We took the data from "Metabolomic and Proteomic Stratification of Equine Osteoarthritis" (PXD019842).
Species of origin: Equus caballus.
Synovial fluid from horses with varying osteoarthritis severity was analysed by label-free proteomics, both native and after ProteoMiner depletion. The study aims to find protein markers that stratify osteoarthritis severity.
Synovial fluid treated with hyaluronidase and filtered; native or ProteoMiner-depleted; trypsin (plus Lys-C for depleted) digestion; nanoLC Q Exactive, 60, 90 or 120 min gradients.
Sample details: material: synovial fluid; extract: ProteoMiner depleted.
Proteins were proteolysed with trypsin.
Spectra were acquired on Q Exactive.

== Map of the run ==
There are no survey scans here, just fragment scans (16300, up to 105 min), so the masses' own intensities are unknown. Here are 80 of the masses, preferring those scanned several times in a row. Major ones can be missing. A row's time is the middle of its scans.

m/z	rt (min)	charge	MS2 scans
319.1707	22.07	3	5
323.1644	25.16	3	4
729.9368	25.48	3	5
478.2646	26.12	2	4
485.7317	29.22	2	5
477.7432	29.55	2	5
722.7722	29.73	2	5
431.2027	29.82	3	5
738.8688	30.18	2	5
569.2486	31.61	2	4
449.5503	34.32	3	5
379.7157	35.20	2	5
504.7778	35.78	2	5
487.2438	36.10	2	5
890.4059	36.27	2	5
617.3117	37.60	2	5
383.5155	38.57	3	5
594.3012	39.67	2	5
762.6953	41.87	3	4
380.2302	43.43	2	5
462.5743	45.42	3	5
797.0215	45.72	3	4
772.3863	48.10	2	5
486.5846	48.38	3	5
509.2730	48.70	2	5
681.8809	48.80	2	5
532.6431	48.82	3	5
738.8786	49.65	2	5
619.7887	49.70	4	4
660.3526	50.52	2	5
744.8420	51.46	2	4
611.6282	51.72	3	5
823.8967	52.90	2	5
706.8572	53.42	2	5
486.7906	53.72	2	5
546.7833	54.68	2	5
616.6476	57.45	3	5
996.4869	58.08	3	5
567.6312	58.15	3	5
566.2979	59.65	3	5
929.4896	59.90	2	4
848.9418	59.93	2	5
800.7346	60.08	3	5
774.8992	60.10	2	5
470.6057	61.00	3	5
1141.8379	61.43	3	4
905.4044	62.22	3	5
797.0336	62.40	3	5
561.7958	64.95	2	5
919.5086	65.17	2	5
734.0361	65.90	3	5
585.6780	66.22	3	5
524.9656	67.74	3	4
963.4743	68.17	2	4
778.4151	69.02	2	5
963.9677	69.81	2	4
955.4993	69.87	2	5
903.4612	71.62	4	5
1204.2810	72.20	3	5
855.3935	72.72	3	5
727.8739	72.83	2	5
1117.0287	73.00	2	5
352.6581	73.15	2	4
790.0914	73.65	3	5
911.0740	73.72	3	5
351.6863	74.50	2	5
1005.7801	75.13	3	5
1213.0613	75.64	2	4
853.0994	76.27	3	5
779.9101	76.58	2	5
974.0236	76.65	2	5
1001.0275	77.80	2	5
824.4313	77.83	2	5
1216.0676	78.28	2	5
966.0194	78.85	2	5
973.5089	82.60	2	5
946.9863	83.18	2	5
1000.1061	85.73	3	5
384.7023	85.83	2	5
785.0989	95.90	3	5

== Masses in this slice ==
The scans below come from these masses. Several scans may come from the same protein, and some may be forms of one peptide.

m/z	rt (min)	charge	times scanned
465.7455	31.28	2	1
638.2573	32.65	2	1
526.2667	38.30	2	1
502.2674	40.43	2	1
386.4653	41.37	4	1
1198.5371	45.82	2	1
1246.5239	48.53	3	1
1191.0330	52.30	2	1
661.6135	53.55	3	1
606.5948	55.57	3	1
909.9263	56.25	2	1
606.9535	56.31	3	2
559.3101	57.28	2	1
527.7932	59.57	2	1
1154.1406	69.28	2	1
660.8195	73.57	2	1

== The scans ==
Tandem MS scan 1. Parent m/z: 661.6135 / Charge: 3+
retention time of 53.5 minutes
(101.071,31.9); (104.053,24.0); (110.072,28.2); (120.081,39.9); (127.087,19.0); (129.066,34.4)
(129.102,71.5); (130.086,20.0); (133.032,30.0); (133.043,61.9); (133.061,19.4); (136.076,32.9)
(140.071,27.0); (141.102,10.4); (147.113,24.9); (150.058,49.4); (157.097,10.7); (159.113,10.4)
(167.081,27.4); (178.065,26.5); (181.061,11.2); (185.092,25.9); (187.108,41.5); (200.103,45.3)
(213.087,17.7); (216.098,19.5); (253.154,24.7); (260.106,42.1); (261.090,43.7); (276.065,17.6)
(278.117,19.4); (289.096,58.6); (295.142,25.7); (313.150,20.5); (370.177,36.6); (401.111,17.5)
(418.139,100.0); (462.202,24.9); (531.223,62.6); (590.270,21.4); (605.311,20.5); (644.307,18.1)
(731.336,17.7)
Assignments: {"101.071": "imm Q", "104.053": "imm M", "133.043": "a1", "150.058": "y1", "260.106": "y2-18", "261.090": "y2-17", "278.117": "y2", "289.096": "b2", "295.142": "internal PSQ-18", "313.150": "internal PSQ", "401.111": "b3-17", "418.139": "b3", "462.202": "y4", "531.223": "b4", "644.307": "b5", "731.336": "b6"}
Suggested sequence: C(+57.02)QEILSVDC(+57.02)STNNPSQM (very strong)
Protein: Clusterin (CLU, Q29482)

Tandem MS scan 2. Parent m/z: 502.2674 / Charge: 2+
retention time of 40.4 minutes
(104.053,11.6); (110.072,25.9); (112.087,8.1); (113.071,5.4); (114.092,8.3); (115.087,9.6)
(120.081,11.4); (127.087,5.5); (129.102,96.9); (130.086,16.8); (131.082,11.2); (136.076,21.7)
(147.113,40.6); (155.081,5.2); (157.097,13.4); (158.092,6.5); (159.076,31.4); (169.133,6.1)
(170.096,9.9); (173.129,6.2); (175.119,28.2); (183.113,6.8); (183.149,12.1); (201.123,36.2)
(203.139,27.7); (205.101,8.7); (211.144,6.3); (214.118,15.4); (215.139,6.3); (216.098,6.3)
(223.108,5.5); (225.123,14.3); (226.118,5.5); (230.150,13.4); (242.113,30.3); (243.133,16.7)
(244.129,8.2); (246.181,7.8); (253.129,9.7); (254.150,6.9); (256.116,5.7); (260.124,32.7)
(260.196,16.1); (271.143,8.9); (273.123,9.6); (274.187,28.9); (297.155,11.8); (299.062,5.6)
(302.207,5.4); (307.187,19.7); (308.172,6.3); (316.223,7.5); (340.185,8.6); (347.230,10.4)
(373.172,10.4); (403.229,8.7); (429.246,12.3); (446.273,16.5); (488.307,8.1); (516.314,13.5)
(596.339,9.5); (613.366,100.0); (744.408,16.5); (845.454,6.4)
Assignments: {"104.053": "imm M", "112.087": "imm R-17", "131.082": "a2", "158.092": "y1-17", "159.076": "b2", "175.119": "y1", "242.113": "b3-18", "260.124": "b3", "274.187": "y2", "307.187": "y5^2", "340.185": "internal PLE", "403.229": "y3", "516.314": "y4", "596.339": "y5-17", "613.366": "y5", "744.408": "y6", "845.454": "y7"}
Suggested sequence: TGTMPLEVR (very strong)
Protein: Fatty acid synthase (FASN, F7DDN1)

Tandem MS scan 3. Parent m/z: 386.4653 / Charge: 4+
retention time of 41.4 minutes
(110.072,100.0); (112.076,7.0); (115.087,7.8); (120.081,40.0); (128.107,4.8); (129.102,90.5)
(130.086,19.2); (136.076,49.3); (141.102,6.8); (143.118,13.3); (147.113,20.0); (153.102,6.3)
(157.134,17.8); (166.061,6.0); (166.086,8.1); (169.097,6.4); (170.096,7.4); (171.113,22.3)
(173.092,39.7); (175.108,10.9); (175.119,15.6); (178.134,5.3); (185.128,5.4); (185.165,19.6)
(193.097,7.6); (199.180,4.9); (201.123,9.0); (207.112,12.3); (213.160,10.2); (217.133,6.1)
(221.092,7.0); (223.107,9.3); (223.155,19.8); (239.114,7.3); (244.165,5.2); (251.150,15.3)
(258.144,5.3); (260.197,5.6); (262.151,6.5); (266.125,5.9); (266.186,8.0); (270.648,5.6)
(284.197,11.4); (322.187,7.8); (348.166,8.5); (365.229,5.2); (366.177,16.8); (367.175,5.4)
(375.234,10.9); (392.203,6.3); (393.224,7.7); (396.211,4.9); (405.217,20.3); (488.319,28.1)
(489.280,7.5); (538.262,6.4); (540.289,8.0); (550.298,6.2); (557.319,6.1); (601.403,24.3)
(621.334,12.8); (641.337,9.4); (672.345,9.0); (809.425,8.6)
Assignments: {"110.072": "imm H", "129.102": "y1-18", "130.086": "y1-17", "147.113": "y1", "157.134": "a2", "185.128": "b2", "258.144": "y2-17", "270.648": "y4^2", "322.187": "internal AIH", "366.177": "internal HID", "367.175": "internal THQ", "392.203": "y10^3", "393.224": "internal AAIH", "396.211": "y7-18^2", "405.217": "y7^2", "540.289": "y4", "641.337": "y5", "809.425": "y7"}
Suggested sequence: IAAIHIDPATHQQK (strong)
Protein: Fatty acid synthase (FASN, F7DDN1)

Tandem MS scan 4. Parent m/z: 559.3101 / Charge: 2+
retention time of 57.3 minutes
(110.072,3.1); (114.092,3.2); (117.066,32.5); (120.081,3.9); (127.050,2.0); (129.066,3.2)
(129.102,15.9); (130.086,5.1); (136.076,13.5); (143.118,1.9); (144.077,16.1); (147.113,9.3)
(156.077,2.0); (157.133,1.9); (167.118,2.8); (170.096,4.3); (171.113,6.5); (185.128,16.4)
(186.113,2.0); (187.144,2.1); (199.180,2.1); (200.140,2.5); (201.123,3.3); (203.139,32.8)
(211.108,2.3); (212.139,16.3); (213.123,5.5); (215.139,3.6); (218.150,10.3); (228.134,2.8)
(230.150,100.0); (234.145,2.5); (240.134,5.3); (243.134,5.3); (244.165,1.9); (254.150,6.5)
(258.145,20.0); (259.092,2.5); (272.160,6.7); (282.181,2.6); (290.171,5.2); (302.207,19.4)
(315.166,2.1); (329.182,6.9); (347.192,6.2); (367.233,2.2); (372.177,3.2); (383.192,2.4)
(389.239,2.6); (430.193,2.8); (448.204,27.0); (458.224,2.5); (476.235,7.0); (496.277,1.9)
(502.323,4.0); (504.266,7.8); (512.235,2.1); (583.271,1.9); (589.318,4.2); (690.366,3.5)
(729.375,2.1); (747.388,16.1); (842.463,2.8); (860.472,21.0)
Assignments: {"117.066": "a1", "129.102": "y1-18", "130.086": "y1-17", "143.118": "internal LG-28", "147.113": "y1", "171.113": "internal LG", "187.144": "internal TL-28", "200.140": "y2-18", "201.123": "y2-17", "215.139": "internal TL", "218.150": "y2", "230.150": "a2", "240.134": "b2-18", "243.134": "internal LE", "254.150": "internal LGT-18", "258.145": "b2", "259.092": "internal EE", "272.160": "internal LGT", "329.182": "y3-18", "347.192": "y3", "372.177": "internal LEE", "458.224": "y4-18", "476.235": "y4", "589.318": "y5", "690.366": "y6", "729.375": "y7-18", "747.388": "y7", "842.463": "y8-18", "860.472": "y8"}
Suggested sequence: (+57.02)-SLLGTLEEAK (moderate)
Protein: Clusterin (CLU, Q29482), if the peptide is right

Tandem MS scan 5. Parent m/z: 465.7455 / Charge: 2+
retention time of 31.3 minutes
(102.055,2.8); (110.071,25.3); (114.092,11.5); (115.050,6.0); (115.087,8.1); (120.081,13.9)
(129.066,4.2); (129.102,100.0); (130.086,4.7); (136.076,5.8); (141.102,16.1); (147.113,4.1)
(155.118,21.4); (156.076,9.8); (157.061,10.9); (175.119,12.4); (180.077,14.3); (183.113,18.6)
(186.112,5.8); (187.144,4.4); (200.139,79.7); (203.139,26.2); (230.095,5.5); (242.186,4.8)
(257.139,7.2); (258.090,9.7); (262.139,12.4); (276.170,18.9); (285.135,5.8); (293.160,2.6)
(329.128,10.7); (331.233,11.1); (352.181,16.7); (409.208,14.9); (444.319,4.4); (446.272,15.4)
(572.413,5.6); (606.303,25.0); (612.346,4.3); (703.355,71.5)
Assignments: {"175.119": "y1", "200.139": "a2", "329.128": "internal PC(+57.02)A", "352.181": "y6^2", "446.272": "y4", "606.303": "y5", "703.355": "y6"}
Suggested sequence: NIPC(+57.02)AVTR (very strong)
Protein: Complement component C6 (C6, A0A5F5PZ48)

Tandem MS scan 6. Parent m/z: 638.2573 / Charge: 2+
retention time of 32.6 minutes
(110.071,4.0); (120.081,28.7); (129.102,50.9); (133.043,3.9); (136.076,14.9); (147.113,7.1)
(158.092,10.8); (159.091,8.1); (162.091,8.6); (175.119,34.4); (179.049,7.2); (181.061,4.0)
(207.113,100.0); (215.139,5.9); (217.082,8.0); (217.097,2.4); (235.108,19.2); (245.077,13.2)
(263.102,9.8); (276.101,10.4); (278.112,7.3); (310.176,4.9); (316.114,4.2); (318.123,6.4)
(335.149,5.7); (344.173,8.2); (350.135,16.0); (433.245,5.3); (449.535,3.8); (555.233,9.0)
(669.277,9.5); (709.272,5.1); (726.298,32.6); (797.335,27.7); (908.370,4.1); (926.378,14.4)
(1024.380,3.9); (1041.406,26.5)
Assignments: {"120.081": "imm F", "133.043": "imm C(cam)", "136.076": "imm Y", "158.092": "y1-17", "175.119": "y1", "207.113": "a2", "217.082": "internal DE-28", "217.097": "b2-18", "235.108": "b2", "245.077": "internal DE", "263.102": "internal FD", "316.114": "internal DEA", "318.123": "y2-17", "335.149": "y2", "350.135": "b3", "555.233": "y4", "669.277": "y5", "709.272": "y6-17", "726.298": "y6", "797.335": "y7", "908.370": "y8-18", "926.378": "y8", "1024.380": "y9-17", "1041.406": "y9"}
Suggested sequence: SFDEAGNGYC(+57.02)R (very strong)
Protein: Fatty acid synthase (FASN, F7DDN1)

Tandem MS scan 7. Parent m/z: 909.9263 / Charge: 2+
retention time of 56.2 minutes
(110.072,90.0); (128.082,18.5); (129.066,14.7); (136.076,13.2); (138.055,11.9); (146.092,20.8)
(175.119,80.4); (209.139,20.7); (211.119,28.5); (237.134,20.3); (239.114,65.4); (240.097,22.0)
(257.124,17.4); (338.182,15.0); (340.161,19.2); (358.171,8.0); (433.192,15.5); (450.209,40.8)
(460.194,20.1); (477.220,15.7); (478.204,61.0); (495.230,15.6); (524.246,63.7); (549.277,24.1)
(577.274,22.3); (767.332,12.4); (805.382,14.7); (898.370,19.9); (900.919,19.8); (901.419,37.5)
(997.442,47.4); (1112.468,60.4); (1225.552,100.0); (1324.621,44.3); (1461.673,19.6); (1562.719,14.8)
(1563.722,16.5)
Assignments: {"110.072": "imm H", "175.119": "y1", "209.139": "internal HV-28", "237.134": "internal HV", "239.114": "b2-18", "240.097": "b2-17", "257.124": "b2", "338.182": "internal THV", "340.161": "b3-18", "358.171": "b3", "477.220": "b4-18", "478.204": "b4-17", "495.230": "b4", "524.246": "y4", "577.274": "b5-17", "767.332": "y6", "805.382": "b7-17", "898.370": "y7", "900.919": "p-18^2", "901.419": "p-17^2", "997.442": "y8", "1112.468": "y9", "1225.552": "y10", "1324.621": "y11", "1461.673": "y12", "1562.719": "y13", "1563.722": "y13 iso1"}
Suggested sequence: QQTHVLDVMQDSFDR (very strong)
Protein: Clusterin (CLU, Q29482)

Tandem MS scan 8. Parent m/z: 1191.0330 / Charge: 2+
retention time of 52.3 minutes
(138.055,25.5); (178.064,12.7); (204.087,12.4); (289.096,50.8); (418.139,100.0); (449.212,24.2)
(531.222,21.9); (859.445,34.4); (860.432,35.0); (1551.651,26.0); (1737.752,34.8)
Assignments: {"289.096": "b2", "418.139": "b3", "531.222": "b4", "859.445": "y7", "1551.651": "y13", "1737.752": "y15"}
Suggested sequence: C(+57.02)QEILSVDC(+57.02)STN(+0.98)NPSQMQLR (very weak); alternatively C(+57.02)QEILSVDC(+57.02)STNNPSQMQ(+0.98)LR (very weak); alternatively C(+57.02)QEILSVDC(+57.02)STNNPSQ(+0.98)MQLR (very weak); alternatively C(+57.02)QEILSVDC(+57.02)STNN(+0.98)PSQMQLR (very weak)
Protein: Clusterin (CLU, Q29482)

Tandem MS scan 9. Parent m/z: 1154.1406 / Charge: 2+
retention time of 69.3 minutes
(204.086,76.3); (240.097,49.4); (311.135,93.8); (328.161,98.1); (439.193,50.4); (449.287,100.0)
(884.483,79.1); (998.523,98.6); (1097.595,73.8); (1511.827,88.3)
Assignments: {"240.097": "b2-17", "311.135": "b3-17", "328.161": "b3", "439.193": "b4-17", "884.483": "y8", "998.523": "y9", "1097.595": "b10"}
Suggested sequence: QQAQLNLSTLLVNPEAPTLTR (strong)
Protein: Fatty acid synthase (FASN, F7DDN1)

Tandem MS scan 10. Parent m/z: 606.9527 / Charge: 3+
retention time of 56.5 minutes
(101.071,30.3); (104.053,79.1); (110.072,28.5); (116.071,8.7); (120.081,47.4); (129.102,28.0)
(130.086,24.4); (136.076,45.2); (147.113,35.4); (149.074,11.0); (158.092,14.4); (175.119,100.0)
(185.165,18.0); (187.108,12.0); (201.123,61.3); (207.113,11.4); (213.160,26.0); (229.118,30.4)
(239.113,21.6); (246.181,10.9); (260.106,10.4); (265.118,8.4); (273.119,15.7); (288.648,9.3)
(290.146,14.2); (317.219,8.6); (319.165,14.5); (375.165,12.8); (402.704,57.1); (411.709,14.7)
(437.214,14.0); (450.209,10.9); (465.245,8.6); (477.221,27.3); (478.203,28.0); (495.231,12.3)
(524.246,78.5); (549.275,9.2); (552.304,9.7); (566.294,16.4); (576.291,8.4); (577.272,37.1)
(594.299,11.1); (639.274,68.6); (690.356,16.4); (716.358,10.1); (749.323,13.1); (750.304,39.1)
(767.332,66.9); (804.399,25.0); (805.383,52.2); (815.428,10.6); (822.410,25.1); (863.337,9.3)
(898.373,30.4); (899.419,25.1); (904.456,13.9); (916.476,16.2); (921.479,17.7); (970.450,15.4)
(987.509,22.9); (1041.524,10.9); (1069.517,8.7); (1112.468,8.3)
The same neutral mass as scan 7, in a different charge state and at about the same time. The peaks in common include scan 7's b4, y1, y4, y6, y7 and y9.
Assignments: {"101.071": "a1", "104.053": "imm M", "110.072": "imm H", "120.081": "imm F", "158.092": "y1-17", "175.119": "y1", "185.165": "internal VL-28", "201.123": "internal LD-28", "213.160": "internal VL", "229.118": "internal LD", "239.113": "b2-18", "260.106": "internal MQ", "273.119": "y2-17", "288.648": "b5-18^2", "290.146": "y2", "375.165": "y6-18^2", "402.704": "b7-18^2", "411.709": "b7^2", "437.214": "y3", "465.245": "internal HVLD", "477.221": "b4-18", "478.203": "b4-17", "495.231": "b4", "524.246": "y4", "576.291": "b5-18", "577.272": "b5-17", "594.299": "b5", "639.274": "y5", "690.356": "b6-17", "749.323": "y6-18", "750.304": "y6-17", "767.332": "y6", "804.399": "b7-18", "805.383": "b7-17", "822.410": "b7", "898.373": "y7", "904.456": "b8-17", "921.479": "b8", "1112.468": "y9"}
Suggested sequence: QQTHVLDVMQDSFDR (very strong)
Protein: Clusterin (CLU, Q29482)

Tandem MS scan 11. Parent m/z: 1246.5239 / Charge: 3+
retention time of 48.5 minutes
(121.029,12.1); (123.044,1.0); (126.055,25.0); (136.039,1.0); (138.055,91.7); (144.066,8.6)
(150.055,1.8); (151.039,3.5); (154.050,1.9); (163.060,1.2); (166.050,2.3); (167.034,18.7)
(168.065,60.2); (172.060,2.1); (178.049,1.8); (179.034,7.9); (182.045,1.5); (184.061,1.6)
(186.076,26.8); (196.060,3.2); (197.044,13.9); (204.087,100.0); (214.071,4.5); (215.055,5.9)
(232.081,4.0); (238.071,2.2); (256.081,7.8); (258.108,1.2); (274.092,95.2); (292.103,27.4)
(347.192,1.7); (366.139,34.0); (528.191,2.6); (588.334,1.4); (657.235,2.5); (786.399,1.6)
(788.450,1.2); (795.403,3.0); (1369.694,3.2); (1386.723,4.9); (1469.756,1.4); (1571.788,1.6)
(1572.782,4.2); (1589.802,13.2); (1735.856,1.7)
Assignments: {"138.055": "ox HexNAc fragment", "144.066": "ox HexNAc fragment", "168.065": "ox HexNAc-2H2O", "186.076": "ox HexNAc-H2O", "204.087": "ox HexNAc", "258.108": "b2", "274.092": "ox NeuAc-H2O", "292.103": "ox NeuAc", "347.192": "y3", "366.139": "ox HexHexNAc", "528.191": "ox Hex2HexNAc", "588.334": "y5", "657.235": "ox HexHexNAcNeuAc", "788.450": "y7", "795.403": "Y1^2", "1386.723": "Y0", "1589.802": "Y1", "1735.856": "Y1+Fuc"}
Suggested sequence: QELN(+2350.83)NSLQLAEK (strong)
Protein: Clusterin (CLU, Q29482)

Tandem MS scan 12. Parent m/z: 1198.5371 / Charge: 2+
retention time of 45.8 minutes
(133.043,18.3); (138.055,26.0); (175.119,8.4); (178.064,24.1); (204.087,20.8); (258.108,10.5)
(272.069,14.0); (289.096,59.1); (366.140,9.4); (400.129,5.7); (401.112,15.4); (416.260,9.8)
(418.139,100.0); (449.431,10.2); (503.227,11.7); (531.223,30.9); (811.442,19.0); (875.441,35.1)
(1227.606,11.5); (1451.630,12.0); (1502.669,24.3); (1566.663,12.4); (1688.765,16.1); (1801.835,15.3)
Compared with scan 1, this peptide measures about 413.24 Da heavier. The peaks in common include scan 1's b2, b3 and b4. Moved by the same mass: scan 1's y4 to 875.441 (y7 here).
Assignments: {"133.043": "a1", "175.119": "y1", "258.108": "internal QE", "272.069": "b2-17", "289.096": "b2", "400.129": "b3-18", "401.112": "b3-17", "416.260": "y3", "418.139": "b3", "503.227": "a4", "531.223": "b4", "811.442": "y7-64", "875.441": "y7", "1227.606": "y11-64", "1451.630": "y12", "1502.669": "y13-64", "1566.663": "y13", "1688.765": "y15-64"}
Suggested sequence: C(+57.02)QEILSVDC(+57.02)STNNPSQM(+15.99)QLR (strong)
Protein: Clusterin (CLU, Q29482)

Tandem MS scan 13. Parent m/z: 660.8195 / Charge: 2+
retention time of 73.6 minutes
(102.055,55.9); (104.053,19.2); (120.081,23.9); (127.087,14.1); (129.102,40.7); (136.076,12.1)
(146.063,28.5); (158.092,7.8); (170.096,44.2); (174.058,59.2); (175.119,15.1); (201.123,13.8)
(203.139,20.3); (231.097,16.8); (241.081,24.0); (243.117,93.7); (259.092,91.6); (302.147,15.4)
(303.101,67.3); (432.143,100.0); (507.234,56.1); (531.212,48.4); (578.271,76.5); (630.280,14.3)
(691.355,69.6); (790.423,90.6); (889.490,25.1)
Assignments: {"102.055": "imm E", "104.053": "imm M", "146.063": "a1", "158.092": "y1-17", "174.058": "b1", "175.119": "y1", "231.097": "internal EE-28", "241.081": "internal EE-18", "259.092": "internal EE", "302.147": "y3-17", "303.101": "b2", "432.143": "b3", "507.234": "y5", "531.212": "b4", "578.271": "y6", "630.280": "b5", "691.355": "y7", "790.423": "y8", "889.490": "y9"}
Suggested sequence: (+42.01)-MEEVVIAGMSGR (very strong)
Protein: Fatty acid synthase (FASN, F7DDN1)

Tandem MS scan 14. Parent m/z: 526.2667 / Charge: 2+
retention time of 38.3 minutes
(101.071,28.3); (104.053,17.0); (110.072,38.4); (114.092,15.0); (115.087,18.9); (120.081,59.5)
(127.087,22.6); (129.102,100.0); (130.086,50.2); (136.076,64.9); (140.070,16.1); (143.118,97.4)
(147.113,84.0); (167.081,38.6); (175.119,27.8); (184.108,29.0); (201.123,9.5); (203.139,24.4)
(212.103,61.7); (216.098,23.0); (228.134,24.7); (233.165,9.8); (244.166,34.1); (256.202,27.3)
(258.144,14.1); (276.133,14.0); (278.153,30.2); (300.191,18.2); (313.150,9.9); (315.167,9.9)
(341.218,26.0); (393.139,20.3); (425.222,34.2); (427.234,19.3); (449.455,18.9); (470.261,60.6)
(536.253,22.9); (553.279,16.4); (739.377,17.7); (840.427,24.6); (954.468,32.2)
Assignments: {"101.071": "imm Q", "104.053": "imm M", "120.081": "imm F", "129.102": "y1-18", "130.086": "y1-17", "147.113": "y1", "184.108": "a2", "212.103": "b2", "278.153": "y2", "313.150": "b3", "315.167": "internal SVQ", "425.222": "y3", "536.253": "y4-17", "553.279": "y4", "739.377": "y6", "840.427": "y7", "954.468": "y8"}
Suggested sequence: PNTSVQFMK (very strong)
Protein: Fatty acid synthase (FASN, F7DDN1)

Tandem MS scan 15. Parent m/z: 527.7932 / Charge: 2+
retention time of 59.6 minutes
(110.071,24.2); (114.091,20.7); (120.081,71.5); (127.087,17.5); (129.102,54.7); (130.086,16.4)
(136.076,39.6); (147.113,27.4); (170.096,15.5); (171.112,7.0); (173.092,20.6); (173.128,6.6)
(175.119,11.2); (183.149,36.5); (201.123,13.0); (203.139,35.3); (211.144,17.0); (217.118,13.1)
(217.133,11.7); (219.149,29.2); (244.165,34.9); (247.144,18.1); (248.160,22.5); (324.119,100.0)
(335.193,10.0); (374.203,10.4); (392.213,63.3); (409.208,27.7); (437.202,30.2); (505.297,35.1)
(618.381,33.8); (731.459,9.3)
Assignments: {"129.102": "y1-18", "130.086": "y1-17", "147.113": "y1", "171.112": "internal IG", "183.149": "internal PL-28", "211.144": "internal PL", "248.160": "y2", "324.119": "b3", "335.193": "y3", "374.203": "y4-18", "392.213": "y4", "409.208": "a4", "437.202": "b4", "505.297": "y5", "618.381": "y6", "731.459": "y7"}
Suggested sequence: (-17.03)-QDPLLIGSTK (very strong)
Protein: Fatty acid synthase (FASN, F7DDN1)

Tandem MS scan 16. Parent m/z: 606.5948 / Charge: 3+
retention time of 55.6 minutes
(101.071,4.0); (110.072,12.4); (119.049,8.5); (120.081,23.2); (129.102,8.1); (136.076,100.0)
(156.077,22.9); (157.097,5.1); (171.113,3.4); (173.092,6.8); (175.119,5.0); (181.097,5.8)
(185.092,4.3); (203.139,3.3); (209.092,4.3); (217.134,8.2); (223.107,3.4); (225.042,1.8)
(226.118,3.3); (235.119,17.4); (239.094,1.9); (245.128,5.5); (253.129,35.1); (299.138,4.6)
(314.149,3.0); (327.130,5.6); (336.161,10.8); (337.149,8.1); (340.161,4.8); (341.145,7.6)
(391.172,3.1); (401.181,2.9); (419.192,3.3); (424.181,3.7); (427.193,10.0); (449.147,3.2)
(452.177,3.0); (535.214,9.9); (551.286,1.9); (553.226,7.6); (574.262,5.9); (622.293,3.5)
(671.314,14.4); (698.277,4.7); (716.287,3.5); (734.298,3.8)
Assignments: {"101.071": "imm Q", "110.072": "imm H", "120.081": "imm F", "136.076": "imm Y", "156.077": "y1", "157.097": "internal SP-28", "185.092": "internal SP", "209.092": "b2-18", "217.134": "internal PF-28", "226.118": "internal PQ", "235.119": "y2-18", "245.128": "internal PF", "253.129": "y2", "336.161": "y6^2", "337.149": "b3-18", "340.161": "y3", "341.145": "internal PQD", "419.192": "internal SPFS", "427.193": "y4", "452.177": "b4-18", "553.226": "b5-18", "574.262": "y5", "671.314": "y6", "716.287": "b6-18", "734.298": "b6"}
Suggested sequence: EPQDTYYYSPFSSPH (very strong)
Protein: Clusterin (CLU, Q29482)

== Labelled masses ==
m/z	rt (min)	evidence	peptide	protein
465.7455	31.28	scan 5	NIPC(+57.02)AVTR	Complement component C6 (A0A5F5PZ48)
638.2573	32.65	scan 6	SFDEAGNGYC(+57.02)R	FASN
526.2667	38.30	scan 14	PNTSVQFMK	FASN
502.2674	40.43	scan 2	TGTMPLEVR	FASN
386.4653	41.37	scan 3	IAAIHIDPATHQQK	FASN
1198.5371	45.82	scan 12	C(+57.02)QEILSVDC(+57.02)STNNPSQM(+15.99)QLR	CLU
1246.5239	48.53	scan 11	QELN(+2350.83)NSLQLAEK	CLU
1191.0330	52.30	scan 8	C(+57.02)QEILSVDC(+57.02)STN(+0.98)NPSQMQLR (site uncertain)	CLU
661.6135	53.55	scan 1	C(+57.02)QEILSVDC(+57.02)STNNPSQM	CLU
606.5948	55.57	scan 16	EPQDTYYYSPFSSPH	CLU
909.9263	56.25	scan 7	QQTHVLDVMQDSFDR	CLU
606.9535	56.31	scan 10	QQTHVLDVMQDSFDR	CLU
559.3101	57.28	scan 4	(+57.02)-SLLGTLEEAK (uncertain)	CLU, if the peptide is right
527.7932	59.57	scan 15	(-17.03)-QDPLLIGSTK	FASN
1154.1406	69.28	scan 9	QQAQLNLSTLLVNPEAPTLTR	FASN
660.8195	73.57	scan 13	(+42.01)-MEEVVIAGMSGR	FASN

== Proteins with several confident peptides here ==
- Scans 1, 7, 8, 10, 11, 12 and 16: 5 peptides of Clusterin (CLU, Q29482). These scans cover residues 167-181, 198-212 and 305-336 of its 449 residues. Scan 4 may belong here too.
- Scans 2, 3, 6, 9, 13, 14 and 15: 7 peptides of Fatty acid synthase (FASN, F7DDN1). These scans cover residues 79-90, 272-280, 292-302, 395-404, 1006-1014, 1134-1147 and 2296-2316 of its 2594 residues.